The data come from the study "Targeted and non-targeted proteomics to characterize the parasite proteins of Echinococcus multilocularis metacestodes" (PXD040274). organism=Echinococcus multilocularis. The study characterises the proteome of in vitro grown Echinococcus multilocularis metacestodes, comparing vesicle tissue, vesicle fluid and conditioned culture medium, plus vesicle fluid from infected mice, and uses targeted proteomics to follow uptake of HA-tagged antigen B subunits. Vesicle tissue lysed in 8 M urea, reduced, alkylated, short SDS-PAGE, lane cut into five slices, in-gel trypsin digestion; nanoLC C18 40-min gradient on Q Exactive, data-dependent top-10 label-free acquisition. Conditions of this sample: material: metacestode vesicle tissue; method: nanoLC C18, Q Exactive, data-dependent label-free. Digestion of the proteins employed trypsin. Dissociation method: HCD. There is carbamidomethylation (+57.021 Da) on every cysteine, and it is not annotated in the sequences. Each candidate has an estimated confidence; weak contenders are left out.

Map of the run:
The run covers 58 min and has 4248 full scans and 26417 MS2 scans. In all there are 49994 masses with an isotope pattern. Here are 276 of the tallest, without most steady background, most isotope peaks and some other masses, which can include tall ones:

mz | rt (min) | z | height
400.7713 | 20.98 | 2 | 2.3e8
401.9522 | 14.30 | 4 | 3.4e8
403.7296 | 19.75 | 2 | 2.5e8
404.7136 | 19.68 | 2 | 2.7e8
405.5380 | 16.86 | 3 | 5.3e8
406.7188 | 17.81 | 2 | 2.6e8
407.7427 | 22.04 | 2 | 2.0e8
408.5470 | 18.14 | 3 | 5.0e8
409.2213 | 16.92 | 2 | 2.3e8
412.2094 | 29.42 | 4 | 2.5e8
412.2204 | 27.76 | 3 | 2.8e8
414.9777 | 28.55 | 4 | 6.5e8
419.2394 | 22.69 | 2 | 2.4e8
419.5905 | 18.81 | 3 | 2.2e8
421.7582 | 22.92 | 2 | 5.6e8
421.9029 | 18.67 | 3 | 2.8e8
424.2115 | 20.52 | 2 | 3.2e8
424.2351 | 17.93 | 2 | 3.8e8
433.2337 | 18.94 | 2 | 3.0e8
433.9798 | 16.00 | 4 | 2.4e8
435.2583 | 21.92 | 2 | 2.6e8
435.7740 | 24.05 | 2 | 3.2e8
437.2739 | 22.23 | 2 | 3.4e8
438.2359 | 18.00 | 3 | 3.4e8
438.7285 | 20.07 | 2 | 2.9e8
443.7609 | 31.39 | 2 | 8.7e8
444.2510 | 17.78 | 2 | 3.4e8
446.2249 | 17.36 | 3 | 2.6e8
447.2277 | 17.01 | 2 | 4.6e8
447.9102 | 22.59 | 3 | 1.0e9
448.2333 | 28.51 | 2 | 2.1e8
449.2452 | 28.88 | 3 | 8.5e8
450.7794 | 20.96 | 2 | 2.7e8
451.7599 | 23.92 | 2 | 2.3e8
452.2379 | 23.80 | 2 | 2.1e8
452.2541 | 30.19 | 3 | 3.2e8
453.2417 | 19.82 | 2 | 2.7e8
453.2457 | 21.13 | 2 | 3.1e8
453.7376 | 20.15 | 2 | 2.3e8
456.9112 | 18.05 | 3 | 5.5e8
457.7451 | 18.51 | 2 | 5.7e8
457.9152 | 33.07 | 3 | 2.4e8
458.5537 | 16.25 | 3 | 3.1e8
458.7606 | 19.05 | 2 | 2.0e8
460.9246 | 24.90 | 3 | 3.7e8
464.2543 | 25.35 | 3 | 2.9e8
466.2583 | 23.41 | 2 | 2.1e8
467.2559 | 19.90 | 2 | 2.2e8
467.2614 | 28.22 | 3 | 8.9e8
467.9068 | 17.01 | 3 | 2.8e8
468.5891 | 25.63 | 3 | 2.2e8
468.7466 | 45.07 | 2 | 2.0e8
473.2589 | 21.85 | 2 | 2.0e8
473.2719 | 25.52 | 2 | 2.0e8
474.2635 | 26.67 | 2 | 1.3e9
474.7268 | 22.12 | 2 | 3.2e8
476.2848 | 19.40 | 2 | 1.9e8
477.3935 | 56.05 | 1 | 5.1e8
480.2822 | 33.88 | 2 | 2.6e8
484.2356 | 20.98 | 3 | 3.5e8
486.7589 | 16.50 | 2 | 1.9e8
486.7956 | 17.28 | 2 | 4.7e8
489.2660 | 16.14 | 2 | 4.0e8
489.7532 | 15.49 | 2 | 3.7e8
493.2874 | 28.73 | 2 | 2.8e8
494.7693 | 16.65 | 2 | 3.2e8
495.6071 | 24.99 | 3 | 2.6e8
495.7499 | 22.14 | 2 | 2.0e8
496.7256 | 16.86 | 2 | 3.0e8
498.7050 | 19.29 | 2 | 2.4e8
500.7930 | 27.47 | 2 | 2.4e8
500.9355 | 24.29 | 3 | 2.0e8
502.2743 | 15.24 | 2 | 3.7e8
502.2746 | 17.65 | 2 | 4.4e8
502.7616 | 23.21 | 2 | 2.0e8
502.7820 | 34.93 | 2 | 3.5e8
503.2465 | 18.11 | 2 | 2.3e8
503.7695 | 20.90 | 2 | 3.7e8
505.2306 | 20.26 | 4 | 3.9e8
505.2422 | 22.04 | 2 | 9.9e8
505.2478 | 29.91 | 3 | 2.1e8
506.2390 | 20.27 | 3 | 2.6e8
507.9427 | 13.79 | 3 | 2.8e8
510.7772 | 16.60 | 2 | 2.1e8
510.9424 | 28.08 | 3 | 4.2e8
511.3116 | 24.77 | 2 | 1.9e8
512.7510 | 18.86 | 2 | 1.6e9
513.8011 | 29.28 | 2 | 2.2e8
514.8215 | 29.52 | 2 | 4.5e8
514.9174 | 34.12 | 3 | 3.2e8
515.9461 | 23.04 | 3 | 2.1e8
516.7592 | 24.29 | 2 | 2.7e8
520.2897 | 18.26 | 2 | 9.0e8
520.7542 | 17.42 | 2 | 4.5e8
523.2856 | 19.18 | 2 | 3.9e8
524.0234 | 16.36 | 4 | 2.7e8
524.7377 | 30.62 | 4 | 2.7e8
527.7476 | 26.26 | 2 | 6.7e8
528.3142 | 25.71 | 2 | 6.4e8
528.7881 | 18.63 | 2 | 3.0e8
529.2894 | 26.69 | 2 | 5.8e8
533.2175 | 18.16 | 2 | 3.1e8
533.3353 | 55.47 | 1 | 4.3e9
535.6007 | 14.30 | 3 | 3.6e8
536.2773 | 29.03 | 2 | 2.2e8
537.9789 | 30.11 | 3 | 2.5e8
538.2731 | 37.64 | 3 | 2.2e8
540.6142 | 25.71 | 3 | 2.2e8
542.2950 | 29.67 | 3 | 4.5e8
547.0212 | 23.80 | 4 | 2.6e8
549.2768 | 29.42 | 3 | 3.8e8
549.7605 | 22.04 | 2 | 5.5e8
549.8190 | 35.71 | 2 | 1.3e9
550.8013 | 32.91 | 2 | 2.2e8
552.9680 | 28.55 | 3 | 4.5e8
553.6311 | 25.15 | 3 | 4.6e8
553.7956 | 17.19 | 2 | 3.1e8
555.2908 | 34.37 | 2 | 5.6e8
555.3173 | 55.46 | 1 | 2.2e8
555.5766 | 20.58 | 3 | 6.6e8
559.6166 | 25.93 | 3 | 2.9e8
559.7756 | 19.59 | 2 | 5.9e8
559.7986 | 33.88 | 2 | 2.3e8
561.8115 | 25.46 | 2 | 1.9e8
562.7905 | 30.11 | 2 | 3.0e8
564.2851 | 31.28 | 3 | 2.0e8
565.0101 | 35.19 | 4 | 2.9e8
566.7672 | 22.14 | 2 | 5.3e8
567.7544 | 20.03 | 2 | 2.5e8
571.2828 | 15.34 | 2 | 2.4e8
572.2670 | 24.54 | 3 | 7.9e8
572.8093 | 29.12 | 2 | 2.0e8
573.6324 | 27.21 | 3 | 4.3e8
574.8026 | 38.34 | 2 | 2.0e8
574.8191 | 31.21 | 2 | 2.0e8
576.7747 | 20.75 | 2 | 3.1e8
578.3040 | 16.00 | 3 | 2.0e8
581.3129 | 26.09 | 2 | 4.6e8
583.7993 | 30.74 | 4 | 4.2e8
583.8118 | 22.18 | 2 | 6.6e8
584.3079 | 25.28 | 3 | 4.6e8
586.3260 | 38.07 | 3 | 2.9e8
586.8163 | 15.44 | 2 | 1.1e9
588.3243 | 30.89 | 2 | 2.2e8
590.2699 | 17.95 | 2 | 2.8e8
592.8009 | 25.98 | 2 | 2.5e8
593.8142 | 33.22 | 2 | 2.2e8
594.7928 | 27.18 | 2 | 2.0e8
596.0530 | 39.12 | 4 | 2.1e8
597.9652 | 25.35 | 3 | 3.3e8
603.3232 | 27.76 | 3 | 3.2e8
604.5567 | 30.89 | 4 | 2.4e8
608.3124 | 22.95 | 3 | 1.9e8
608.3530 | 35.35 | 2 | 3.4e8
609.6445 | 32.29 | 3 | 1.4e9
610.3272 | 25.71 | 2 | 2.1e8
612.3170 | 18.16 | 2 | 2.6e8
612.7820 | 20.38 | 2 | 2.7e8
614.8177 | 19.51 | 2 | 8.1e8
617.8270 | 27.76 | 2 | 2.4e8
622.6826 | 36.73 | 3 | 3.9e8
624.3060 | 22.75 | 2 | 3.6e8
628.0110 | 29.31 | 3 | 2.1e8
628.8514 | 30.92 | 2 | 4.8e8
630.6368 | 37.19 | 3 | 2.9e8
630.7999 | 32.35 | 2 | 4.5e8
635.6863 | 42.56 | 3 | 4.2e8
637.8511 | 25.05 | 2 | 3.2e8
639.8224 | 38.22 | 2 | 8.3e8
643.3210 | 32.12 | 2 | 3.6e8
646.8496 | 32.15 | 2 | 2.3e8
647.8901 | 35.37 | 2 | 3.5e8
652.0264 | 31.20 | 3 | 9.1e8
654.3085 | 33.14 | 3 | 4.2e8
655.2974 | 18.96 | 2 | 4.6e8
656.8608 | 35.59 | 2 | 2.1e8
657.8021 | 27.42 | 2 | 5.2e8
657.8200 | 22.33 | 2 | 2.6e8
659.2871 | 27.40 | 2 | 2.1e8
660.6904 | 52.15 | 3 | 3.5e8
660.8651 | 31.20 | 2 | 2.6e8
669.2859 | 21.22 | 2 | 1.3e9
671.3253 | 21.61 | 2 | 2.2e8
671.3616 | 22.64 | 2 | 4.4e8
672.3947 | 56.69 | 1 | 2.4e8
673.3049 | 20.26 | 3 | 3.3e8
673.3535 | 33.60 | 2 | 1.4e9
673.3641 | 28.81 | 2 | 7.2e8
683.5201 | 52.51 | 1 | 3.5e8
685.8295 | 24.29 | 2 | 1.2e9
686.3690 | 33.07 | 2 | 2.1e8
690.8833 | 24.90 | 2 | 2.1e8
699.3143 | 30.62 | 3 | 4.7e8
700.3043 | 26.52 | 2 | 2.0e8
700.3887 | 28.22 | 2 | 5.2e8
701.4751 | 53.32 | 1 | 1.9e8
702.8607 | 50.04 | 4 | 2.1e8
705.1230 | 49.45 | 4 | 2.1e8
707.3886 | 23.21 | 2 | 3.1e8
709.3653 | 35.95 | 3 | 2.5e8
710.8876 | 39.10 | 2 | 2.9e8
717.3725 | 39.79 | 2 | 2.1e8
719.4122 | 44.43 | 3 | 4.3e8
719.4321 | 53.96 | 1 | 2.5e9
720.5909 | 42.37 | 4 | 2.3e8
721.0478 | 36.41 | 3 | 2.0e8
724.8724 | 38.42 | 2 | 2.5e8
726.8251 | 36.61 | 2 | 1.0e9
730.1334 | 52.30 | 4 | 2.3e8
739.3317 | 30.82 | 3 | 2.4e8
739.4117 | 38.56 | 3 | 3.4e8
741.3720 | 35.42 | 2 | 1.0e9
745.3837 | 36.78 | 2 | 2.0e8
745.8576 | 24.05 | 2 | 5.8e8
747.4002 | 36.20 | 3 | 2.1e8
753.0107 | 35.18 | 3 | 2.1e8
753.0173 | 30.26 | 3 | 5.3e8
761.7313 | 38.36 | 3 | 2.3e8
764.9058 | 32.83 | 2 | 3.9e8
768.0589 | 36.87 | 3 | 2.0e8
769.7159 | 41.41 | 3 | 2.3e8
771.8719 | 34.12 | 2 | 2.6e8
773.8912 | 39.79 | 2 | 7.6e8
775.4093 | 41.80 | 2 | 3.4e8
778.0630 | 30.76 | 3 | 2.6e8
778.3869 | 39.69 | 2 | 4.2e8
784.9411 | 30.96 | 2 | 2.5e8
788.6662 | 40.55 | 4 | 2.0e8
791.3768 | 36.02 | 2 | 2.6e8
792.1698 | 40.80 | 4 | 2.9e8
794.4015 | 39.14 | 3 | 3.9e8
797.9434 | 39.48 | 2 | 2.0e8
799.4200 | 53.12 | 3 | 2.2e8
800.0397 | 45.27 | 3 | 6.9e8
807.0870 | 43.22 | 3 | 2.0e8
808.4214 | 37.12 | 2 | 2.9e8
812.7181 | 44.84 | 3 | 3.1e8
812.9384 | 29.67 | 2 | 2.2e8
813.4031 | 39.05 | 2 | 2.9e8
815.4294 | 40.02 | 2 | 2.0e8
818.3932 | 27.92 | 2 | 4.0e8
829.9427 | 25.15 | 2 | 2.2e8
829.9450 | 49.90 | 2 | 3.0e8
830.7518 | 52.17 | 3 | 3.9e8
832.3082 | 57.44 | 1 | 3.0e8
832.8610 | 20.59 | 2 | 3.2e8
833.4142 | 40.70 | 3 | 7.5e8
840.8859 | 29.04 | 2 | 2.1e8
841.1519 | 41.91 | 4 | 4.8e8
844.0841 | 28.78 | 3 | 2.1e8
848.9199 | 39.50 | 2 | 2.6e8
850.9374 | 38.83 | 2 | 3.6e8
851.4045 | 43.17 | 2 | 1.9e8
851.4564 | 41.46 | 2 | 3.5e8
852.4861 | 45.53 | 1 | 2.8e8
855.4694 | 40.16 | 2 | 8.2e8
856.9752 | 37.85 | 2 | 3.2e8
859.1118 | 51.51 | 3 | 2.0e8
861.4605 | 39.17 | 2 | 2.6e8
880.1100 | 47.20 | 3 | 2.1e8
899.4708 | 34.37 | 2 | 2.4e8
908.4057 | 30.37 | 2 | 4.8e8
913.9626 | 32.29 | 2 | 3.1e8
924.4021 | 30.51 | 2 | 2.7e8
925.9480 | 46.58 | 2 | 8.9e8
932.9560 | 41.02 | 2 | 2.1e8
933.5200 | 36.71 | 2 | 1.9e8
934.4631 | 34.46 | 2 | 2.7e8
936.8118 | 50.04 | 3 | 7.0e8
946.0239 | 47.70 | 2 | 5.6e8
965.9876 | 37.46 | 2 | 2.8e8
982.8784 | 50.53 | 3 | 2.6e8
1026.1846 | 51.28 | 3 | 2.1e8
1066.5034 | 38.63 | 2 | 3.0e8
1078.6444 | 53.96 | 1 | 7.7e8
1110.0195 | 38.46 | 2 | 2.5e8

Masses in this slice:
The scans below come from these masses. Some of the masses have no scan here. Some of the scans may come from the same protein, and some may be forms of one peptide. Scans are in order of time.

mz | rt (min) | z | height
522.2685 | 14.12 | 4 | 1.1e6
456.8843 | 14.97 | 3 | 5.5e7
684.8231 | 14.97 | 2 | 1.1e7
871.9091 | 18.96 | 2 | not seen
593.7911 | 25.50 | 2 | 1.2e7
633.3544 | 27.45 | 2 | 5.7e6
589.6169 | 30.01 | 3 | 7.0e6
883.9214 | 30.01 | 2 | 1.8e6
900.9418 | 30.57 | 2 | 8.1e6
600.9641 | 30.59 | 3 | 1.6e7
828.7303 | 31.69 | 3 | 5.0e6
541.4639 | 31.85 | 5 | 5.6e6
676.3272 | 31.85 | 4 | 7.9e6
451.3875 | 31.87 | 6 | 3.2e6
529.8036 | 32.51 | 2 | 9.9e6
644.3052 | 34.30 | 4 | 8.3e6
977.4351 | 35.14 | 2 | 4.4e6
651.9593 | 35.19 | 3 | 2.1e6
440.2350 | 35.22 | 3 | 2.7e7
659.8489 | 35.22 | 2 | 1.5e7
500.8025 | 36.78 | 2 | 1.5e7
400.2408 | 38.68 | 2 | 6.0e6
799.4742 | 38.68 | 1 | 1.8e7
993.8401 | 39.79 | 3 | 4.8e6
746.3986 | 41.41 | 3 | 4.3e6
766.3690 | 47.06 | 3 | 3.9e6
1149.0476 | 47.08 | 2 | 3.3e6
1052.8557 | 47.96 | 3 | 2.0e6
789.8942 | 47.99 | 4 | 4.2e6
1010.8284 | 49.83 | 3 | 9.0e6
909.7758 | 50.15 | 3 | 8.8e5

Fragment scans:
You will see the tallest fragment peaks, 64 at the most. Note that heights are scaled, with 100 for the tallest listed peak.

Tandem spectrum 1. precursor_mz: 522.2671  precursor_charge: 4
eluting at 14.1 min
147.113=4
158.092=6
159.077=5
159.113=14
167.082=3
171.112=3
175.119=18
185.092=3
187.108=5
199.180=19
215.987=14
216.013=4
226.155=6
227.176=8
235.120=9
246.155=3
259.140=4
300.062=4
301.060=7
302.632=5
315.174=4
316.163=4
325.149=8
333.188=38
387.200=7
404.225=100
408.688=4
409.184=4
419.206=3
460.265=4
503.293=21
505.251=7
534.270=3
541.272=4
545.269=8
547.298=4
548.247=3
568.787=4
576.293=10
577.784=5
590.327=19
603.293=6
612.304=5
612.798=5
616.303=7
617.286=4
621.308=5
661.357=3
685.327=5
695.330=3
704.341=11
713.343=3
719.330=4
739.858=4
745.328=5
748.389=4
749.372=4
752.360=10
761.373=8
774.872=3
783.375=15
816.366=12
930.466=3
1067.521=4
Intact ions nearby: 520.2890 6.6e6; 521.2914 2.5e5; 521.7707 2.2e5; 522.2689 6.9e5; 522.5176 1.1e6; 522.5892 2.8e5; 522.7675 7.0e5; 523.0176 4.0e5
Rank 1: KPPHSPASQHSSPSASVAGTR, high
Annotated peaks: 158.092 (y1-NH3), 159.077 (int AS), 159.113 (int SV-CO), 167.082 (int SP-H2O), 171.112 (int VA), 175.119 (y1), 185.092 (int SP), 187.108 (int SV), 226.155 (b2), 235.120 (int PH), 259.140 (y2-NH3), 315.174 (y3-H2O), 316.163 (y3-NH3), 333.188 (y3), 387.200 (y4-NH3), 404.225 (y4), 409.184 (int HSSP), 419.206 (int PPHS), 460.265 (b4), 503.293 (y5), 534.270 (b10++), 547.298 (b5), 568.787 (b11-H2O++), 577.784 (b11++), 590.327 (y6), 612.304 (b12-H2O++), 612.798 (b12-NH3++), 621.308 (b12++), 661.357 (y7), 704.341 (b14-H2O++), 713.343 (b14++), 739.858 (b15-H2O++), 748.389 (y8), 761.373 (y16-H2O++), 783.375 (b16-H2O++), 930.466 (b9), 1067.521 (b10)
Likely co-fragmented peptide: RATSEASTGQACVAR (3+), giving 246.155 (y2), 505.251 (y4), 545.269 (b5), 576.293 (y5), 616.303 (b6)

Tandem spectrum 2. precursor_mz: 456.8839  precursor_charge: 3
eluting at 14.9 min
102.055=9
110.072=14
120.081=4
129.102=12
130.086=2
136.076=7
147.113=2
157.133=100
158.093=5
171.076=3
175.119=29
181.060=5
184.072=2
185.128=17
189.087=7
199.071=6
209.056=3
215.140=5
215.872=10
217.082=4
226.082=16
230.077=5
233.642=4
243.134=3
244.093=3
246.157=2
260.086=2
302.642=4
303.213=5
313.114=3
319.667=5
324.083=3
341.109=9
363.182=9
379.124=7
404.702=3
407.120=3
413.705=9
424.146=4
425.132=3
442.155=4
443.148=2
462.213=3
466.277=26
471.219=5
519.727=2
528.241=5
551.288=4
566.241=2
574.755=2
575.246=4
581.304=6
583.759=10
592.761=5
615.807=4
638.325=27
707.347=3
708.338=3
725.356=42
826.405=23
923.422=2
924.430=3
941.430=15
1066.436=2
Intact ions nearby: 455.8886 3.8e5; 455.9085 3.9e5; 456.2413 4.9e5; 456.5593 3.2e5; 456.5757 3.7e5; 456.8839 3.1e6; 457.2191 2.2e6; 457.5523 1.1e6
Rank 1: AIENDTSGDYKR, high
Annotated peaks: 102.055 (immonium E), 136.076 (immonium Y), 157.133 (a2), 158.093 (y1-NH3), 171.076 (int TS-H2O), 175.119 (y1), 185.128 (b2), 189.087 (int TS), 199.071 (int DT-H2O), 215.140 (int IE-CO), 217.082 (int DT), 226.082 (int EN-H2O), 230.077 (int ND), 233.642 (y3++), 243.134 (int IE), 244.093 (int EN), 260.086 (int SGD), 303.213 (y2), 319.667 (y5++), 363.182 (y6++), 404.702 (y7-H2O++), 413.705 (y7++), 462.213 (y8-H2O++), 466.277 (y3), 471.219 (y8++), 519.727 (y9-NH3++), 528.241 (y9++), 581.304 (y4), 583.759 (y10-H2O++), 592.761 (y10++), 638.325 (y5), 707.347 (y6-H2O), 708.338 (y6-NH3), 725.356 (y6), 826.405 (y7), 923.422 (y8-H2O), 924.430 (y8-H2O 13C), 941.430 (y8), 1066.436 (b10)

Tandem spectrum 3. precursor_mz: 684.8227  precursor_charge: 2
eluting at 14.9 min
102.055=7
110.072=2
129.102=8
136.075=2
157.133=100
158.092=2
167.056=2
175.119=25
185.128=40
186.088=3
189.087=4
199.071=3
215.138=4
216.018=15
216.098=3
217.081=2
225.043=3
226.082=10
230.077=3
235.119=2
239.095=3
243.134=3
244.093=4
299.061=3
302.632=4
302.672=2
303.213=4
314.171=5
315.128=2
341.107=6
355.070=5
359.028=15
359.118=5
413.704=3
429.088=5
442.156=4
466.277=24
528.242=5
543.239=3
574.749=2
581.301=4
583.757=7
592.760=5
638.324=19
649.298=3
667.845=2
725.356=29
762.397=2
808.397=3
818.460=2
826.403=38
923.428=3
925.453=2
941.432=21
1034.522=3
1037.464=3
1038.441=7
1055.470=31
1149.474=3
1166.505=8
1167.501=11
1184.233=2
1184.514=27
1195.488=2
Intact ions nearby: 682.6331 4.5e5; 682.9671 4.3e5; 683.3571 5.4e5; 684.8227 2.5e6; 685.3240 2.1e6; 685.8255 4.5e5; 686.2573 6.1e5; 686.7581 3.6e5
Same neutral mass as scan 2, at another charge and at about the same time. The peaks in common include that scan's y4, y5, y6, y7, y7++, y8, y9++ and y10++.
Rank 1: AIENDTSGDYKR, high
Annotated peaks: 102.055 (immonium E), 136.075 (immonium Y), 157.133 (a2), 158.092 (y1-NH3), 175.119 (y1), 185.128 (b2), 189.087 (int TS), 199.071 (int DT-H2O), 215.138 (int IE-CO), 216.098 (int EN-CO), 217.081 (int DT), 226.082 (int EN-H2O), 230.077 (int ND), 243.134 (int IE), 244.093 (int EN), 303.213 (y2), 314.171 (b3), 341.107 (int END-H2O), 359.118 (int END), 413.704 (y7++), 466.277 (y3), 528.242 (y9++), 543.239 (b5), 581.301 (y4), 583.757 (y10-H2O++), 592.760 (y10++), 638.324 (y5), 649.298 (y11++), 725.356 (y6), 808.397 (y7-H2O), 826.403 (y7), 923.428 (y8-H2O), 941.432 (y8), 1037.464 (y9-H2O), 1038.441 (y9-NH3), 1055.470 (y9), 1166.505 (y10-H2O), 1167.501 (y10-NH3), 1184.514 (y10)

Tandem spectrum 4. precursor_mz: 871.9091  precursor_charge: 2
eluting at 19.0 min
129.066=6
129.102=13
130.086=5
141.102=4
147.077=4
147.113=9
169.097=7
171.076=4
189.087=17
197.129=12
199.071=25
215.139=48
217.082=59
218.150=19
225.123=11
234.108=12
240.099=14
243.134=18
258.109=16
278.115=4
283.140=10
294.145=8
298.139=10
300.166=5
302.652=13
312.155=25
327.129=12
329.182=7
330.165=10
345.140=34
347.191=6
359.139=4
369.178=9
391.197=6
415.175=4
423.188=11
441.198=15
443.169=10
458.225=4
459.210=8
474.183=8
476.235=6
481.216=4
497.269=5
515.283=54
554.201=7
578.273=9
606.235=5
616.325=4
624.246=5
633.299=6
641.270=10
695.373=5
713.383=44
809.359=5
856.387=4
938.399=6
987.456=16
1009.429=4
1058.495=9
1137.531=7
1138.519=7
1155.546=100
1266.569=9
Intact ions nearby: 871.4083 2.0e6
Rank 1: EISEQPANCPTPAEAK picked at isotope +1, high
Annotated peaks: 129.102 (y1-H2O), 130.086 (y1-NH3), 141.102 (int PA-CO), 147.113 (y1), 169.097 (int PA), 189.087 (int SE-CO), 199.071 (int SE-H2O), 215.139 (a2), 217.082 (int SE), 218.150 (y2), 225.123 (b2-H2O), 240.099 (int EQ-H2O), 243.134 (b2), 258.109 (int EQ), 283.140 (int PAN), 298.139 (int PAE), 312.155 (b3-H2O), 327.129 (int SEQ-H2O), 329.182 (y3-H2O), 330.165 (b3), 345.140 (int SEQ), 347.191 (y3), 359.139 (int CPT), 369.178 (int PAEA), 441.198 (b4-H2O), 443.169 (int PANC), 458.225 (int ISEQ), 459.210 (b4), 497.269 (y5-H2O), 515.283 (y5), 578.273 (y11++), 616.325 (y6), 633.299 (y12-H2O++), 641.270 (int PANCPT), 695.373 (y7-H2O), 713.383 (y7), 856.387 (y8-NH3), 987.456 (y9), 1058.495 (y10), 1137.531 (y11-H2O), 1138.519 (y11-NH3), 1155.546 (y11), 1266.569 (y12-NH3)

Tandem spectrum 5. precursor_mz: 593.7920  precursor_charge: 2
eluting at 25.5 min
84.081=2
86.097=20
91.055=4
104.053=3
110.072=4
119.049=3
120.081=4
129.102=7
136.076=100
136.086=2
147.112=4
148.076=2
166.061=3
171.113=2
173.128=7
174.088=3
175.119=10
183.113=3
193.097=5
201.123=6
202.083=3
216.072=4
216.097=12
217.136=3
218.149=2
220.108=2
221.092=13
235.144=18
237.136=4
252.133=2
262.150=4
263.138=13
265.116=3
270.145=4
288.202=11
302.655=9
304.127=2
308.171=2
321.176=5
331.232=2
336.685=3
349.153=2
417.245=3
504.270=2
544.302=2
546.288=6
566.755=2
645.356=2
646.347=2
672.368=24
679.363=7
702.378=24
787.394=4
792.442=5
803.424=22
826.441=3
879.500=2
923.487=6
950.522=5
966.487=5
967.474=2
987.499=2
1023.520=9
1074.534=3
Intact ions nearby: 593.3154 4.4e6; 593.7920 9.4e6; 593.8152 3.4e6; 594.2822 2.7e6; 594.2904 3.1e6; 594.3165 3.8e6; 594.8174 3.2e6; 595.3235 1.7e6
Rank 1: YGYTGVEEIR, high
Annotated peaks: 86.097 (immonium L/I), 136.076 (immonium Y), 175.119 (y1), 193.097 (a2), 221.092 (b2), 265.116 (int YT), 288.202 (y2), 417.245 (y3), 546.288 (y4), 645.356 (y5), 702.378 (y6), 803.424 (y7), 966.487 (y8)
Likely co-fragmented peptide: VYMIASTVSSK (2+), giving 147.112 (y1), 263.138 (b2), 321.176 (y3), 679.363 (y7), 792.442 (y8), 923.487 (y9)

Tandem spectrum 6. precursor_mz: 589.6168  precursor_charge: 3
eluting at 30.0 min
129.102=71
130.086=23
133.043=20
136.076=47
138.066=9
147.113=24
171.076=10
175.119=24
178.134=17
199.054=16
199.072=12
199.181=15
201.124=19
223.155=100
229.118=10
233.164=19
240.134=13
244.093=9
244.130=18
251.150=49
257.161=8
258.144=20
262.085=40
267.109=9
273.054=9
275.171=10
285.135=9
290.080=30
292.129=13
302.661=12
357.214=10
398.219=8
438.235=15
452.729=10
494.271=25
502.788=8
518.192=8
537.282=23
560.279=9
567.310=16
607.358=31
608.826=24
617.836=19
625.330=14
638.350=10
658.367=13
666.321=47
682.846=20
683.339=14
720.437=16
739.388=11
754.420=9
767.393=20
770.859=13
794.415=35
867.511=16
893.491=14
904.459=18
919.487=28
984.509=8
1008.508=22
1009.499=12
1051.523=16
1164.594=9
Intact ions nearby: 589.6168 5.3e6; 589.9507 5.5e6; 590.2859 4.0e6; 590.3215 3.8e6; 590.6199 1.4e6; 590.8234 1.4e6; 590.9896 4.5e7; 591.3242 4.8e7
Rank 1: CEIDLQDVKEAYQR, high
Annotated peaks: 133.043 (a1), 136.076 (immonium Y), 175.119 (y1), 262.085 (a2), 290.080 (b2), 357.214 (int VKE), 438.235 (y7-H2O++), 518.192 (b4), 537.282 (y4), 560.279 (y9-NH3++), 625.330 (y10++), 666.321 (y5), 682.846 (y11++), 739.388 (y12++), 794.415 (y6), 893.491 (y7), 1008.508 (y8)

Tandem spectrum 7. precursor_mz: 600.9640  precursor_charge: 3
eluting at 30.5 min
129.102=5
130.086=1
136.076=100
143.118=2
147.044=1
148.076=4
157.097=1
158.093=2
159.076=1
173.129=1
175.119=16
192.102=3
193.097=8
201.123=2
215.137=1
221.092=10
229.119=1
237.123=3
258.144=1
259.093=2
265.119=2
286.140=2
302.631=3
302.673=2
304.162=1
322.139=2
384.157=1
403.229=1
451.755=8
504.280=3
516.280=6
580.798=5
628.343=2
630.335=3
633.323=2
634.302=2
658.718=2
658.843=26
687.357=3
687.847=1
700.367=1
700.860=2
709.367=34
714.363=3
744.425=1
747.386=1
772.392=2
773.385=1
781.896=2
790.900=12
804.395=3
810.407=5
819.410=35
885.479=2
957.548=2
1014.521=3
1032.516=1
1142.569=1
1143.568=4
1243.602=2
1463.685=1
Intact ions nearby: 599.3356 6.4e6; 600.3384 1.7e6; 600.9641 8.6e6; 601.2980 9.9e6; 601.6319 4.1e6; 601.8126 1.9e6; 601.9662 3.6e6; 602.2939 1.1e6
Rank 1: YGYTGVEEIRETVER, high
Annotated peaks: 129.102 (int GV-CO), 136.076 (immonium Y), 157.097 (int GV), 158.093 (y1-NH3), 159.076 (int TG), 173.129 (int TV-CO), 175.119 (y1), 193.097 (a2), 201.123 (int TV), 221.092 (b2), 229.119 (int VE), 237.123 (int YT-CO), 258.144 (int TGV), 259.093 (int EE), 265.119 (int YT), 286.140 (int GVE), 304.162 (y2), 322.139 (int GYT), 384.157 (b3), 403.229 (y3), 451.755 (y7++), 504.280 (y4), 516.280 (y8++), 580.798 (y9++), 630.335 (y10++), 633.323 (y5), 658.843 (y11++), 700.367 (y12-H2O++), 700.860 (y12-NH3++), 709.367 (y12++), 772.392 (y6-NH3), 781.896 (y13-H2O++), 790.900 (y13++), 810.407 (y14-H2O++), 819.410 (y14++), 885.479 (y7-NH3), 1014.521 (y8-NH3), 1142.569 (y9-H2O), 1143.568 (y9-NH3)

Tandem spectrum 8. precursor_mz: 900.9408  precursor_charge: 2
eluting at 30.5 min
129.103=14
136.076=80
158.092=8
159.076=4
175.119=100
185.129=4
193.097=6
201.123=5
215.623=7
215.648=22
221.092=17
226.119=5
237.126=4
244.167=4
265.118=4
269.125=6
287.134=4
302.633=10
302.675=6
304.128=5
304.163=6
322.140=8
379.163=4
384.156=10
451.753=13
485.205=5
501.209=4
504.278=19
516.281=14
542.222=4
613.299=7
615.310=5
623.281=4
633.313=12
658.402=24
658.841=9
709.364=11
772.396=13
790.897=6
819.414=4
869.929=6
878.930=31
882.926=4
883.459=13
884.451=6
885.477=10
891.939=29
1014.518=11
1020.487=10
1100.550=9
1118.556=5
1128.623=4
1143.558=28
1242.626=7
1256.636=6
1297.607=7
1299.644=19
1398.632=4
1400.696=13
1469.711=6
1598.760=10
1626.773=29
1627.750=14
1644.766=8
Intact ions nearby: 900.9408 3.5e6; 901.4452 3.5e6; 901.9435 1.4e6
The same neutral mass as scan 7, at another charge and at about the same time. Recurring here: that scan's y4, y5, y7++, y8++, y11++, y12++, y13++ and y14++.
Rank 1: YGYTGVEEIRETVER, high
Annotated peaks: 136.076 (immonium Y), 158.092 (y1-NH3), 159.076 (int TG), 175.119 (y1), 193.097 (a2), 201.123 (int TV), 221.092 (b2), 265.118 (int YT), 287.134 (y2-NH3), 304.128 (int GYT-H2O), 304.163 (y2), 322.140 (int GYT), 379.163 (int GYTG), 384.156 (b3), 451.753 (y7++), 485.205 (b4), 504.278 (y4), 516.281 (y8++), 542.222 (b5), 615.310 (y5-H2O), 623.281 (b6-H2O), 633.313 (y5), 658.841 (y11++), 709.364 (y12++), 772.396 (y6-NH3), 790.897 (y13++), 819.414 (y14++), 885.477 (y7-NH3), 891.939 (parent-H2O++), 1014.518 (y8-NH3), 1143.558 (y9-NH3), 1242.626 (y10-NH3), 1297.607 (b11), 1299.644 (y11-NH3), 1398.632 (b12), 1400.696 (y12-NH3), 1598.760 (a14), 1626.773 (b14)

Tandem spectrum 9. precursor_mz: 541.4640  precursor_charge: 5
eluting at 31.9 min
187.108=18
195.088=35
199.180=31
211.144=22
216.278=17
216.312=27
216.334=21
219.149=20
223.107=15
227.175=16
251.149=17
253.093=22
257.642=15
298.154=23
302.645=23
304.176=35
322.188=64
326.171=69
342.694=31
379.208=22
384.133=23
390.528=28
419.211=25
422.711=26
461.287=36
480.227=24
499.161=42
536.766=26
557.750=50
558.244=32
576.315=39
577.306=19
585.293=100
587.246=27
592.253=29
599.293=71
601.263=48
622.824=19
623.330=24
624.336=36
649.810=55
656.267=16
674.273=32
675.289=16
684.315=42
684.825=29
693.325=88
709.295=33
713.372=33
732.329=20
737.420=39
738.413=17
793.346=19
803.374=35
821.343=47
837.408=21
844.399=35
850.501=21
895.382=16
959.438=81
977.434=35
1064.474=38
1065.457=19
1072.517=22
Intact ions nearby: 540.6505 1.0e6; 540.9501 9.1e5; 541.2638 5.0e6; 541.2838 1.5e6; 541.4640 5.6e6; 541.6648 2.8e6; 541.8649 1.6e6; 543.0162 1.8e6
Rank 1: AIHGYGLGEREDSFPIDMHDWKK picked at isotope +2, high
Annotated peaks: 195.088 (int HG), 211.144 (int PI), 251.149 (int IH), 253.093 (int HD), 304.176 (b3-H2O), 322.188 (b3), 326.171 (int PID), 379.208 (b4), 384.133 (int DMH), 390.528 (y9+++), 422.711 (y6++), 461.287 (y3), 480.227 (y7++), 499.161 (int DMHD), 536.766 (y8++), 576.315 (y4), 585.293 (y9++), 599.293 (b6), 649.810 (b12++), 684.315 (b13-H2O++), 693.325 (b13++), 709.295 (int PIDMHD), 713.372 (y5), 959.438 (y7), 1072.517 (y8)

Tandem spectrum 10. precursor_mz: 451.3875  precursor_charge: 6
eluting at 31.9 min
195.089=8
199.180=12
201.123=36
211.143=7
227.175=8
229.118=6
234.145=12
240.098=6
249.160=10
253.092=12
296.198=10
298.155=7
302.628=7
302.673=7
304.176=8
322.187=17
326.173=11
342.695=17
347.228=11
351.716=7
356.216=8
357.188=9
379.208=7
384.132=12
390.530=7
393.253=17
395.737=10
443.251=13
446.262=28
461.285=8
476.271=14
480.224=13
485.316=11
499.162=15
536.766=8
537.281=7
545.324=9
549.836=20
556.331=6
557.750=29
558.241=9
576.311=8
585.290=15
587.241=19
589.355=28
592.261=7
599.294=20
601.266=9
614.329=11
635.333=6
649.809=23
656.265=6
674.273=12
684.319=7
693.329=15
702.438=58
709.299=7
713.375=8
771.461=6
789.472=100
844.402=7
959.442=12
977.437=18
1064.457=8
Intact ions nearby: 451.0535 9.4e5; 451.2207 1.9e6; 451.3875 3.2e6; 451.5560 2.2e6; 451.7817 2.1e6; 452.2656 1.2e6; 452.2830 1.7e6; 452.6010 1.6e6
Rank 1: AIHGYGLGEREDSFPIDMHDWKK picked at isotope +2, high
Annotated peaks: 304.176 (b3-H2O), 322.187 (b3), 326.173 (int PID), 357.188 (y5++), 379.208 (b4), 384.132 (int DMH), 390.530 (y9+++), 461.285 (y3), 480.224 (y7++), 499.162 (int DMHD), 536.766 (y8++), 576.311 (y4), 585.290 (y9++), 599.294 (b6), 649.809 (b12++), 684.319 (b13-H2O++), 693.329 (b13++), 709.299 (int PIDMHD), 713.375 (y5), 844.402 (y6), 959.442 (y7)

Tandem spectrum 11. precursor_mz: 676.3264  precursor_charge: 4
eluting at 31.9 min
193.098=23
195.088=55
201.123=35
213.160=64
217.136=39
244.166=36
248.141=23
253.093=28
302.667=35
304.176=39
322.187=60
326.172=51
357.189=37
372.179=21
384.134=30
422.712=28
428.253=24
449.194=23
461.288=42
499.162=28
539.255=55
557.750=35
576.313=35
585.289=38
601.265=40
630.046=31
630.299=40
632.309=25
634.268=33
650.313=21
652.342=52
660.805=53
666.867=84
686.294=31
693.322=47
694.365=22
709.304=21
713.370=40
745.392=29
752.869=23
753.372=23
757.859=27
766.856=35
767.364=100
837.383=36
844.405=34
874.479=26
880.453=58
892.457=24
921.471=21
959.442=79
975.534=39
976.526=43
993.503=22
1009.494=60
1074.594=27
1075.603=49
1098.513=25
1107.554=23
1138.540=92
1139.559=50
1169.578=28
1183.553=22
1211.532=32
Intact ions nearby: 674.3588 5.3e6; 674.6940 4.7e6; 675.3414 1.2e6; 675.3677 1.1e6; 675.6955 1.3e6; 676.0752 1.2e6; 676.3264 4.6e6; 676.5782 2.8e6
Rank 1: AIHGYGLGEREDSFPIDMHDWKK picked at isotope +1, fairly high
Annotated peaks: 304.176 (b3-H2O), 322.187 (b3), 326.172 (int PID), 357.189 (y5++), 384.134 (int DMH), 422.712 (y6++), 461.288 (y3), 499.162 (int DMHD), 576.313 (y4), 585.289 (y9++), 630.046 (y21++++), 630.299 (y21++++ 13C), 650.313 (y10-NH3++), 693.322 (b13++), 694.365 (b7-H2O), 713.370 (y5), 757.859 (b14-H2O++), 766.856 (b14++), 767.364 (b14++ 13C), 844.405 (y6), 959.442 (y7), 1169.578 (y9)

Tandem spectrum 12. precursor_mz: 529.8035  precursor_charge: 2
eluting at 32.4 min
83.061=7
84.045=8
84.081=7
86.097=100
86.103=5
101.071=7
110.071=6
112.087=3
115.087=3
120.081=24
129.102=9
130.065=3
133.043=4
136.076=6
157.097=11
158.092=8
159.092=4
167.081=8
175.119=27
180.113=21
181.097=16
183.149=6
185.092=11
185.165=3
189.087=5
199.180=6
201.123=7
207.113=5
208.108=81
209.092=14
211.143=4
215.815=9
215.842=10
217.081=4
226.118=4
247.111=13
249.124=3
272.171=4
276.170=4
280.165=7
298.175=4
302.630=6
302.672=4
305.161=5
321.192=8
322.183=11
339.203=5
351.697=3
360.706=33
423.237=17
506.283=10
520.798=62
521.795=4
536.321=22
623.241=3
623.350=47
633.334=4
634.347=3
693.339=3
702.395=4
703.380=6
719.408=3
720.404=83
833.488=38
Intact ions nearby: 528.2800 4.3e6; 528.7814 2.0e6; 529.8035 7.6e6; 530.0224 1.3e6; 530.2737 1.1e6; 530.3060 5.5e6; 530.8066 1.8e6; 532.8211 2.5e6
Rank 1: QPLPSLTFR, high
Annotated peaks: 84.045 (immonium Q-NH3), 86.097 (immonium L/I), 101.071 (a1), 112.087 (immonium R-NH3), 120.081 (immonium F), 157.097 (int PS-CO), 158.092 (y1-NH3), 167.081 (int PS-H2O), 175.119 (y1), 183.149 (int PL-CO), 185.092 (int PS), 201.123 (int SL), 208.108 (b2-H2O), 209.092 (b2-NH3), 211.143 (int PL), 226.118 (b2), 249.124 (int TF), 280.165 (int LPS-H2O), 298.175 (int LPS), 305.161 (y2-NH3), 321.192 (b3-H2O), 339.203 (b3), 351.697 (y6-H2O++), 360.706 (y6++), 423.237 (y3), 520.798 (parent-H2O++), 536.321 (y4), 623.350 (y5), 702.395 (y6-H2O), 703.380 (y6-NH3), 719.408 (b7-H2O), 720.404 (y6), 833.488 (y7)

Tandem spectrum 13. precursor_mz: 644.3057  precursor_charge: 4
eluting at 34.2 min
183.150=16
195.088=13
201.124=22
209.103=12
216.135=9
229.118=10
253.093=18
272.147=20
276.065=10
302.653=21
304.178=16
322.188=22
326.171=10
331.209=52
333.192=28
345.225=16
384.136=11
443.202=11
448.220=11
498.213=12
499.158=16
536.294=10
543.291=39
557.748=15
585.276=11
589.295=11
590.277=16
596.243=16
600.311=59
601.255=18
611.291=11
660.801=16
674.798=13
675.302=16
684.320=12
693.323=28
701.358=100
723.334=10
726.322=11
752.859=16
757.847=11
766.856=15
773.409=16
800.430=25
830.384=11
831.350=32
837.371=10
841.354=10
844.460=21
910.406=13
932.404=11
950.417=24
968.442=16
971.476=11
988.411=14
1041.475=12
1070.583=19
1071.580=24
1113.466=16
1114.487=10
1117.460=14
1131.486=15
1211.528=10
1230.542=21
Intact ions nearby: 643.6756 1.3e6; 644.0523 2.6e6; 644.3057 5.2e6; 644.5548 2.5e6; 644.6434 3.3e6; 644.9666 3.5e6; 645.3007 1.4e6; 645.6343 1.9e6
Rank 1: AIHGYGLGEREDSFPIDMHDWK picked at isotope +1, fairly high
Annotated peaks: 304.178 (b3-H2O), 322.188 (b3), 333.192 (y2), 448.220 (y3), 585.276 (y4), 684.320 (b13-H2O++), 693.323 (b13++), 757.847 (b14-H2O++), 766.856 (b14++), 831.350 (y6), 1041.475 (y8)

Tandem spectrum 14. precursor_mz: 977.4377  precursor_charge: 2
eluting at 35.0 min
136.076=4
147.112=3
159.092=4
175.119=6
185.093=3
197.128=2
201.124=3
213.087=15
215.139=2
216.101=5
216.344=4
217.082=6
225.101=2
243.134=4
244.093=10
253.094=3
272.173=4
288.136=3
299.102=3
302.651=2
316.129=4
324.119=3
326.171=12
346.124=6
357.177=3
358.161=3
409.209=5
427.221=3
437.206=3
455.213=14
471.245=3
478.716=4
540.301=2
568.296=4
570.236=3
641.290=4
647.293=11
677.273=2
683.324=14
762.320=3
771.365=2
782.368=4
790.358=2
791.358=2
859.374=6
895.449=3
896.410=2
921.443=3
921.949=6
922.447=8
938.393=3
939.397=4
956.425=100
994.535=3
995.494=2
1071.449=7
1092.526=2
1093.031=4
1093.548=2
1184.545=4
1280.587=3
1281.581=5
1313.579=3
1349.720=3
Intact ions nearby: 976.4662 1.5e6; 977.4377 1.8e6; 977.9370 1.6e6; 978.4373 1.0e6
Rank 1: WEPDLELDPPDSQCPR, high
Annotated peaks: 159.092 (immonium W), 175.119 (y1), 185.093 (int PD-CO), 213.087 (int PD), 215.139 (int LE-CO), 243.134 (int LE), 272.173 (y2), 288.136 (a2), 316.129 (b2), 326.171 (int PDL), 358.161 (int DLE), 455.213 (int EPDL), 471.245 (int DLEL), 478.716 (y8++), 568.296 (int PDLEL), 641.290 (b5), 647.293 (y5), 683.324 (int PDLELD), 762.320 (y6), 859.374 (y7), 939.397 (y8-NH3), 956.425 (y8), 1071.449 (y9), 1184.545 (y10), 1313.579 (y11)

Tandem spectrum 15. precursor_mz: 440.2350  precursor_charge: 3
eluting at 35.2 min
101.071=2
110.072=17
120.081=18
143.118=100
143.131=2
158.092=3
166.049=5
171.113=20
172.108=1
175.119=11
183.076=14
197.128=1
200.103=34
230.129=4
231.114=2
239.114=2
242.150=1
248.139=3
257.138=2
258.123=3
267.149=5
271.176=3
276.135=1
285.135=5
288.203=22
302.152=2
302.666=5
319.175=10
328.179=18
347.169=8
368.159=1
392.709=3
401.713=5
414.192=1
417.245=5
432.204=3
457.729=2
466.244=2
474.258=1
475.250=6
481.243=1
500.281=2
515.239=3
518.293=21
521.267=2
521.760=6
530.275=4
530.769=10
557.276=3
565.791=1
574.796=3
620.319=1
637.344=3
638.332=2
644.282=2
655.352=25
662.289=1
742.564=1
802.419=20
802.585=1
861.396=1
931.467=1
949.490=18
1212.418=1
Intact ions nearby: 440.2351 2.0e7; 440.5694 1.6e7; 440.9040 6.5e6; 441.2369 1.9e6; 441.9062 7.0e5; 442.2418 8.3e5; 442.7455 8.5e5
Rank 1: GLAQFFHTELR, high
Annotated peaks: 101.071 (immonium Q), 110.072 (immonium H), 120.081 (immonium F), 143.118 (a2), 158.092 (y1-NH3), 171.113 (b2), 172.108 (int AQ-CO), 175.119 (y1), 200.103 (int AQ), 239.114 (int HT), 242.150 (b3), 248.139 (int QF-CO), 257.138 (int FH-CO), 271.176 (y2-NH3), 276.135 (int QF), 285.135 (int FH), 288.203 (y2), 319.175 (y5-H2O++), 328.179 (y5++), 347.169 (int AQF), 368.159 (int HTE), 392.709 (y6-H2O++), 401.713 (y6++), 417.245 (y3), 432.204 (int FFH), 466.244 (y7-H2O++), 475.250 (y7++), 481.243 (int HTEL), 500.281 (y4-H2O), 518.293 (y4), 530.275 (y8-H2O++), 530.769 (y8-NH3++), 565.791 (y9-H2O++), 574.796 (y9++), 637.344 (y5-H2O), 638.332 (y5-NH3), 655.352 (y5), 802.419 (y6), 949.490 (y7)

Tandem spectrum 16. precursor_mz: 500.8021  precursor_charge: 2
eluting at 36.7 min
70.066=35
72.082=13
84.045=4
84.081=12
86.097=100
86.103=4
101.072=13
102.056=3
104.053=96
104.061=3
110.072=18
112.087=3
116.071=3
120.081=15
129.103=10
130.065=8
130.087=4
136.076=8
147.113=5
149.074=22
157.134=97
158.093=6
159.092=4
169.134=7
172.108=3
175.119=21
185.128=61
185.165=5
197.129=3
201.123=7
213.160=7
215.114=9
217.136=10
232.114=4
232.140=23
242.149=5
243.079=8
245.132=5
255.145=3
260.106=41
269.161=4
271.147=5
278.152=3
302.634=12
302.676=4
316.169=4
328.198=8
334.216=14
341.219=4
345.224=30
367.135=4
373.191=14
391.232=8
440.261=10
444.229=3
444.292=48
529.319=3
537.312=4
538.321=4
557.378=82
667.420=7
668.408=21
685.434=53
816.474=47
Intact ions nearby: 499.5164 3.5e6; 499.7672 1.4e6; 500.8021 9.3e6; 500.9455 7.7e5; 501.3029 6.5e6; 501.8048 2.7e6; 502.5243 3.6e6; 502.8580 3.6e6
Rank 1: ALMQLVLGR, high
Annotated peaks: 72.082 (immonium V), 84.045 (immonium Q-NH3), 86.097 (immonium L/I), 101.072 (immonium Q), 104.053 (immonium M), 112.087 (immonium R-NH3), 157.134 (a2), 158.093 (y1-NH3), 175.119 (y1), 185.128 (b2), 185.165 (int LV-CO), 213.160 (int LV), 215.114 (y2-NH3), 217.136 (int LM-CO), 232.140 (y2), 242.149 (int QL), 245.132 (int LM), 260.106 (int MQ), 316.169 (b3), 328.198 (y3-NH3), 341.219 (int QLV), 345.224 (y3), 373.191 (int LMQ), 444.229 (b4), 444.292 (y4), 557.378 (y5), 668.408 (y6-NH3), 685.434 (y6), 816.474 (y7)

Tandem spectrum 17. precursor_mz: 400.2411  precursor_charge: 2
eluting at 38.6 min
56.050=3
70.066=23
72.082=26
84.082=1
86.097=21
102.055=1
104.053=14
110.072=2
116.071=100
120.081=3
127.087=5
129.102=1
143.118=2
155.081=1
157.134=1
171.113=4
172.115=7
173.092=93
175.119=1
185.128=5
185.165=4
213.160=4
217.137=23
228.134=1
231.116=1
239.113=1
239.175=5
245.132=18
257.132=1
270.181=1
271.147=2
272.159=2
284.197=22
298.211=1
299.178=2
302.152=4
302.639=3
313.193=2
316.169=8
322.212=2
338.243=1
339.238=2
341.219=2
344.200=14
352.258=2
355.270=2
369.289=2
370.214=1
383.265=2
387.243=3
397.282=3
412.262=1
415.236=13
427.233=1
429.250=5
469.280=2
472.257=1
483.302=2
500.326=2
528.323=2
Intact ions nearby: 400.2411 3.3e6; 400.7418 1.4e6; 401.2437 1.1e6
Rank 1: MLVALVGP, high
Annotated peaks: 70.066 (immonium P), 72.082 (immonium V), 86.097 (immonium L/I), 104.053 (immonium M), 116.071 (y1), 143.118 (int VA-CO), 155.081 (y2-H2O), 157.134 (int AL-CO), 171.113 (int VA), 173.092 (y2), 185.128 (int AL), 185.165 (int LV-CO), 213.160 (int LV), 217.137 (a2), 245.132 (b2), 270.181 (int LVG), 272.159 (y3), 284.197 (int LVA), 341.219 (int ALVG), 344.200 (b3), 383.265 (int VALV), 387.243 (a4), 397.282 (int LVAL), 415.236 (b4), 500.326 (a5), 528.323 (b5)

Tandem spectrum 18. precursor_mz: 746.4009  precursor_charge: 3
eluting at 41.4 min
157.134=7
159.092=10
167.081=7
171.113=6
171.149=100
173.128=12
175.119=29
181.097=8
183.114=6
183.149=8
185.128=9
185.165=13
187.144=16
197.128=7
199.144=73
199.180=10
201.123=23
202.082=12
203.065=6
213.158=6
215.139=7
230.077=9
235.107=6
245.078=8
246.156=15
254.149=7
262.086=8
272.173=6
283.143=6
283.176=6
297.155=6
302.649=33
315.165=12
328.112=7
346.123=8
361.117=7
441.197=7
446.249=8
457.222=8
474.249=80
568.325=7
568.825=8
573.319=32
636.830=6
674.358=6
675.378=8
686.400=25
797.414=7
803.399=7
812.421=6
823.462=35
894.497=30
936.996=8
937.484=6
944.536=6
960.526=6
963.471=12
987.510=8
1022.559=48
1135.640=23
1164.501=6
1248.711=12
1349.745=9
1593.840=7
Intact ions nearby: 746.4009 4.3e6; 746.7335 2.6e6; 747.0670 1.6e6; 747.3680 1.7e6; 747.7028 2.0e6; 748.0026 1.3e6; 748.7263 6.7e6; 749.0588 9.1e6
Rank 1: VVLSNMDETLIQAHLVPMAR, high
Annotated peaks: 171.149 (a2), 173.128 (int LS-CO), 175.119 (y1), 183.114 (int LS-H2O), 185.165 (int VL-CO), 187.144 (int TL-CO), 197.128 (int VP), 199.144 (b2), 201.123 (int LS), 202.082 (int SN), 213.158 (int VL), 215.139 (int TL), 245.078 (int DE), 246.156 (y2), 297.155 (int LSN-H2O), 315.165 (int LSN), 328.112 (int DET-H2O), 346.123 (int DET), 361.117 (int NMD), 457.222 (y4-NH3), 474.249 (y4), 568.325 (y10++), 568.825 (y10++ 13C), 573.319 (y5), 686.400 (y6), 797.414 (y14++), 823.462 (y7), 894.497 (y8), 963.471 (y17++), 987.510 (b18-H2O++), 1022.559 (y9), 1135.640 (y10), 1248.711 (y11), 1593.840 (y14)

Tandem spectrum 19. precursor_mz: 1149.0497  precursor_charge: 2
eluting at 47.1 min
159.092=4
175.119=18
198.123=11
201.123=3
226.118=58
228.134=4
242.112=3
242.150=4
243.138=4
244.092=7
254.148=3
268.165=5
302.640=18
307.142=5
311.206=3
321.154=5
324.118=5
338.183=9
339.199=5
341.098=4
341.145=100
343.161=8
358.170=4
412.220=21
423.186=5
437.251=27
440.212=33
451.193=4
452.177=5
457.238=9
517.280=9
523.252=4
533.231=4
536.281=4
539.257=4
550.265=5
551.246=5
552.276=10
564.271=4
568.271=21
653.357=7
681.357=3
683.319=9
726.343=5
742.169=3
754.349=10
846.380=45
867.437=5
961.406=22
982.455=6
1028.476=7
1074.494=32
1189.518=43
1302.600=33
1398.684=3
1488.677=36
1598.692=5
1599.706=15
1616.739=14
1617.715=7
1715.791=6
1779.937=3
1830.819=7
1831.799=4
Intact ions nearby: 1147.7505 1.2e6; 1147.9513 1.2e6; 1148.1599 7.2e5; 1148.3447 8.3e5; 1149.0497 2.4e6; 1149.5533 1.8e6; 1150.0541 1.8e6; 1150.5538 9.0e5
Rank 1: AGIPQDVQWLDIDYMDVYR, high
Annotated peaks: 159.092 (immonium W), 175.119 (y1), 198.123 (int PQ-CO), 226.118 (int PQ), 228.134 (int VQ), 242.150 (b3), 244.092 (int QD), 268.165 (int GIP), 311.206 (a4), 321.154 (y2-NH3), 338.183 (y2), 339.199 (b4), 341.145 (int PQD), 343.161 (int QDV), 437.251 (y3), 440.212 (int PQDV), 552.276 (y4), 564.271 (b6-H2O), 568.271 (int PQDVQ), 653.357 (a7), 681.357 (b7), 683.319 (y5), 754.349 (int PQDVQW), 846.380 (y6), 961.406 (y7), 1028.476 (y16++), 1074.494 (y8), 1189.518 (y9), 1302.600 (y10), 1488.677 (y11), 1599.706 (y12-NH3), 1616.739 (y12), 1715.791 (y13), 1830.819 (y14)

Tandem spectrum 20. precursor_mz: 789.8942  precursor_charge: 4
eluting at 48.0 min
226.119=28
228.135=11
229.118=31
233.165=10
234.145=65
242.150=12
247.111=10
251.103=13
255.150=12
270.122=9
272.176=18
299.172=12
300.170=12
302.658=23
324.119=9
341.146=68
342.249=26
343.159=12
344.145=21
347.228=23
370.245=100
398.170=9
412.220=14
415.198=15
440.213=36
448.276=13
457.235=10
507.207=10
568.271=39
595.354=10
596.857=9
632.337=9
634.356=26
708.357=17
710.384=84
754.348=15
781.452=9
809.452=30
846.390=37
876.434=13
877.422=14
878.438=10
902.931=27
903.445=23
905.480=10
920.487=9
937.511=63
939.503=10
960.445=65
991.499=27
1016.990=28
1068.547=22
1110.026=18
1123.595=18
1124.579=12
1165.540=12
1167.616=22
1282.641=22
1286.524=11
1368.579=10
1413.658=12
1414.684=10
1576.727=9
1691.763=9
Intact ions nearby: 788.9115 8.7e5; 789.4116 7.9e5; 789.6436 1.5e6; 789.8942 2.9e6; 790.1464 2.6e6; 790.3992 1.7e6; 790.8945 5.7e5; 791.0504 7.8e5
Rank 1: KAGIPQDVQWLDIDYMDVYRDWTLSK picked at isotope +1, high
Annotated peaks: 226.119 (int PQ), 228.135 (int VQ), 229.118 (int LD), 234.145 (y2), 242.150 (int AGI), 272.176 (int WL-CO), 300.170 (int WL), 341.146 (int PQD), 342.249 (a4), 343.159 (int QDV), 344.145 (int DID), 347.228 (y3), 370.245 (b4), 415.198 (int WLD), 440.213 (int PQDV), 448.276 (y4), 507.207 (int DIDY), 568.271 (int PQDVQ), 595.354 (b6), 634.356 (y5), 710.384 (b7), 754.348 (int PQDVQW), 781.452 (a8), 809.452 (b8), 846.390 (y13++), 902.931 (y14++), 905.480 (y7), 920.487 (b9-NH3), 937.511 (b9), 960.445 (y15++), 1016.990 (y16++), 1068.547 (y8), 1110.026 (y17++), 1123.595 (b10), 1165.540 (y18-NH3++), 1167.616 (y9), 1282.641 (y10), 1691.763 (y13)

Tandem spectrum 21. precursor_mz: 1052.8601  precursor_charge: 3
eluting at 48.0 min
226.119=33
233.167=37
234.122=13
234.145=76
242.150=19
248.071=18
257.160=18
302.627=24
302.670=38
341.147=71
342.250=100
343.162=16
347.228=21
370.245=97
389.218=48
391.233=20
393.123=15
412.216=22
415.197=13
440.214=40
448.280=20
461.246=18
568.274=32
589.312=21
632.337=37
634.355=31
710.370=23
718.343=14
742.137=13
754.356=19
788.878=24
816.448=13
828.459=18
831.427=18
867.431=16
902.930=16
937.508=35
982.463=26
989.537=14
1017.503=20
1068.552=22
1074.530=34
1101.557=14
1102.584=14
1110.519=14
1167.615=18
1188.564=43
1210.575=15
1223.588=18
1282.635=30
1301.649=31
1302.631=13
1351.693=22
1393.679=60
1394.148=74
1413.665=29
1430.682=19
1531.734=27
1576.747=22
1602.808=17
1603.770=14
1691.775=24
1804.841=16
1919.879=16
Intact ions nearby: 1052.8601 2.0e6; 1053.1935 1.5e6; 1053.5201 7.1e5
Rank 1: KAGIPQDVQWLDIDYMDVYRDWTLSK picked at isotope +1, high
Annotated peaks: 234.145 (y2), 242.150 (int AGI), 257.160 (b3), 341.147 (int PQD), 342.250 (a4), 343.162 (int QDV), 347.228 (y3), 370.245 (b4), 415.197 (int WLD), 440.214 (int PQDV), 448.280 (y4), 568.274 (int PQDVQ), 634.355 (y5), 710.370 (b7), 788.878 (y12++), 902.930 (y14++), 937.508 (b9), 1068.552 (y8), 1167.615 (y9), 1223.588 (y19++), 1282.635 (y10), 1351.693 (b12), 1393.679 (y22++), 1413.665 (y11), 1576.747 (y12), 1691.775 (y13), 1804.841 (y14), 1919.879 (y15)

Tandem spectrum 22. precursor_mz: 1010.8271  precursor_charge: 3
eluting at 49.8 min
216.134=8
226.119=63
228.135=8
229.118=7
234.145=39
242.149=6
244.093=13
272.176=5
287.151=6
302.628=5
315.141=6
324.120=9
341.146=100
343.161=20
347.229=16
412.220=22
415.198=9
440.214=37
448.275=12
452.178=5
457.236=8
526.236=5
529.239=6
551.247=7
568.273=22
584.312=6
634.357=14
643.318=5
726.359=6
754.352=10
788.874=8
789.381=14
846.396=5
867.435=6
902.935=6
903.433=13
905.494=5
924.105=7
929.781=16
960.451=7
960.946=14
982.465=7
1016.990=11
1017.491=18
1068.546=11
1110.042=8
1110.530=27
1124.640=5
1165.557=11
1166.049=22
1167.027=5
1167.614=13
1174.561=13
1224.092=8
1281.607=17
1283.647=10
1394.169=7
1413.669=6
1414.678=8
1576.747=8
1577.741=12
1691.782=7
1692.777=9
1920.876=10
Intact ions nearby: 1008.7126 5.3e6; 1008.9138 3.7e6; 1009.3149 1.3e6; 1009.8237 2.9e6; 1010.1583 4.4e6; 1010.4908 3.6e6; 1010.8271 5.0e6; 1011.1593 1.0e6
Rank 1: AGIPQDVQ[Deamidated]WLDIDYMDVYRDWTLSK picked at isotope +2, medium; AGIPQDVQWLDIDYMDVYRDWTLSK picked at isotope +3, very low
Annotated peaks (best match): 216.134 (y2-H2O), 234.145 (y2), 242.149 (b3), 341.146 (int PQD), 343.161 (int QDV), 347.229 (y3), 415.198 (int VQ[Deamidated]W), 440.214 (int PQDV), 448.275 (y4), 584.312 (y9++), 634.357 (y5), 788.874 (y12++), 789.381 (y12++ 13C), 846.396 (y13++), 902.935 (y14++), 903.433 (y14++ 13C), 905.494 (y7), 960.451 (y15++), 960.946 (y15++ 13C), 1016.990 (y16++), 1017.491 (y16++ 13C), 1068.546 (y8), 1110.042 (y17++), 1165.557 (y18-H2O++), 1166.049 (y18-NH3++), 1167.614 (y9), 1174.561 (y18++), 1224.092 (y19++), 1281.607 (y20++), 1394.169 (y22++), 1413.669 (y11), 1414.678 (y11 13C), 1576.747 (y12), 1577.741 (y12 13C), 1691.782 (y13), 1692.777 (y13 13C)

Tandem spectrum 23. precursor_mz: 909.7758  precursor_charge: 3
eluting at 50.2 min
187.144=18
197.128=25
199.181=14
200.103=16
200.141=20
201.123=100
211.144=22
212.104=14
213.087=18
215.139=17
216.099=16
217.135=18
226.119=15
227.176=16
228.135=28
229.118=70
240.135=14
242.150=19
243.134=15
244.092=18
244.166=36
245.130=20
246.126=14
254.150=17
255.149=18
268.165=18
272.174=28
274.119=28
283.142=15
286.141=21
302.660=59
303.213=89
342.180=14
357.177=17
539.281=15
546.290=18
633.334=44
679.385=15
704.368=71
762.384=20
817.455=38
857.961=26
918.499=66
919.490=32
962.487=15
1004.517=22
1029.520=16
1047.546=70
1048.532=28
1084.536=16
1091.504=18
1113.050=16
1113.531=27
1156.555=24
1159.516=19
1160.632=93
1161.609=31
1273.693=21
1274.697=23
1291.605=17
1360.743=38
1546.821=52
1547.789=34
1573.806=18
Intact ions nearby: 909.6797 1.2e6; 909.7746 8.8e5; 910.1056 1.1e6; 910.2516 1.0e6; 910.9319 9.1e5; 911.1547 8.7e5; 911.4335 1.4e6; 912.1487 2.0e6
Rank 1: VEWSGCSSSSIWSILETLASQDKR picked at isotope +1, high
Annotated peaks: 187.144 (int TL-CO), 197.128 (int TL-H2O), 199.181 (int IL-CO), 201.123 (a2), 215.139 (int TL), 216.099 (int SQ), 227.176 (int IL), 229.118 (b2), 243.134 (int LE), 244.092 (int QD), 246.126 (int WS-CO), 274.119 (int WS), 303.213 (y2), 546.290 (y4), 633.334 (y5), 704.368 (y6), 817.455 (y7), 918.499 (y8), 1004.517 (y18++), 1029.520 (y9-H2O), 1047.546 (y9), 1084.536 (y19++), 1113.050 (y20++), 1156.555 (y21++), 1160.632 (y10), 1273.693 (y11), 1274.697 (y11 13C), 1360.743 (y12), 1546.821 (y13)

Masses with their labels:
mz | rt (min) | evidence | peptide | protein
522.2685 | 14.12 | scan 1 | KPPHSPASQHSSPSASVAGTR | Alveolar soft part sarcoma chromosome (A0A068YEU1)
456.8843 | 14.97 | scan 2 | AIENDTSGDYKR | Annexin (A0A068XXM5)
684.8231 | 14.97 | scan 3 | AIENDTSGDYKR | Annexin (A0A068XXM5)
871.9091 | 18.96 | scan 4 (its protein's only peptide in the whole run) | EISEQPANCPTPAEAK picked at isotope +1 | Expressed conserved protein (A0A087VZR9) (rests on one peptide)
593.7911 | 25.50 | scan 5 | YGYTGVEEIR | Lysosomal alpha glucosidase (A0A077RD32)
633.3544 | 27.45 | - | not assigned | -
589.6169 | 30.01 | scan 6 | CEIDLQDVKEAYQR | Annexin (A0A068XXM5)
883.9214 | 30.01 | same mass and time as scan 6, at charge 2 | CEIDLQDVKEAYQR | Annexin (A0A068XXM5)
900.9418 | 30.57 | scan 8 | YGYTGVEEIRETVER | Lysosomal alpha glucosidase (A0A077RD32)
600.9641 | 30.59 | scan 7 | YGYTGVEEIRETVER | Lysosomal alpha glucosidase (A0A077RD32)
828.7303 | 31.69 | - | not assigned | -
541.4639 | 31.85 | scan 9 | AIHGYGLGEREDSFPIDMHDWKK picked at isotope +2 | Lysosomal alpha glucosidase (A0A077RD32)
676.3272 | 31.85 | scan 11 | AIHGYGLGEREDSFPIDMHDWKK picked at isotope +1 | Lysosomal alpha glucosidase (A0A077RD32)
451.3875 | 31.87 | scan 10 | AIHGYGLGEREDSFPIDMHDWKK picked at isotope +2 | Lysosomal alpha glucosidase (A0A077RD32)
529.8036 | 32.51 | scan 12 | QPLPSLTFR | Lysosomal alpha glucosidase (A0A077RD32)
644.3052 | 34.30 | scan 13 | AIHGYGLGEREDSFPIDMHDWK picked at isotope +1 | Lysosomal alpha glucosidase (A0A077RD32)
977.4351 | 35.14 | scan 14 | WEPDLELDPPDSQCPR | Lysosomal alpha glucosidase (A0A077RD32)
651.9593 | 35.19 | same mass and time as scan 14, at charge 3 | WEPDLELDPPDSQCPR | Lysosomal alpha glucosidase (A0A077RD32)
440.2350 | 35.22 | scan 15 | GLAQFFHTELR | Lysosomal alpha glucosidase (A0A077RD32)
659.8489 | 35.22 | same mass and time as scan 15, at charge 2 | GLAQFFHTELR | Lysosomal alpha glucosidase (A0A077RD32)
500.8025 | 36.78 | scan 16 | ALMQLVLGR | Annexin (A0A068XXM5)
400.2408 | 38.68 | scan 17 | MLVALVGP | Annexin (A0A068XXM5)
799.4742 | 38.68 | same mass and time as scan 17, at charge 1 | MLVALVGP | Annexin (A0A068XXM5)
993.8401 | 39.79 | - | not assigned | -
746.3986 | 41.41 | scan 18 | VVLSNMDETLIQAHLVPMAR | Alveolar soft part sarcoma chromosome (A0A068YEU1)
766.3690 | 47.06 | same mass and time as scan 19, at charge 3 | AGIPQDVQWLDIDYMDVYR | Lysosomal alpha glucosidase (A0A077RD32)
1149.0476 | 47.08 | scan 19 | AGIPQDVQWLDIDYMDVYR | Lysosomal alpha glucosidase (A0A077RD32)
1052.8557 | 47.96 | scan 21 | KAGIPQDVQWLDIDYMDVYRDWTLSK picked at isotope +1 | Lysosomal alpha glucosidase (A0A077RD32)
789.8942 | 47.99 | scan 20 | KAGIPQDVQWLDIDYMDVYRDWTLSK picked at isotope +1 | Lysosomal alpha glucosidase (A0A077RD32)
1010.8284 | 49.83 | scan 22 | AGIPQDVQ[Deamidated]WLDIDYMDVYRDWTLSK picked at isotope +2 (uncertain) | Lysosomal alpha glucosidase (A0A077RD32)
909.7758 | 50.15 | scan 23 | VEWSGCSSSSIWSILETLASQDKR picked at isotope +1 | Alveolar soft part sarcoma chromosome (A0A068YEU1)

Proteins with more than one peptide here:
- Scans 1, 18 and 23: 3 peptides of Alveolar soft part sarcoma chromosome (EmuJ_001106000, A0A068YEU1). These scans cover residues 99-122, 214-234 and 533-552 of its 596 residues.
- Scans 2, 3, 6, 16 and 17: 4 peptides of Annexin (EmuJ_000330300, A0A068XXM5). These scans cover residues 425-447 and 456-475 of its 475 residues.
- Scans 5, 7, 8, 9, 10, 11, 12, 13, 14, 15, 19, 20, 21 and 22: 10 peptides of Lysosomal alpha glucosidase (EmuJ_000141000, A0A077RD32). These scans cover residues 142-157, 212-234, 282-290, 335-349, 352-377 and 383-393 of its 903 residues.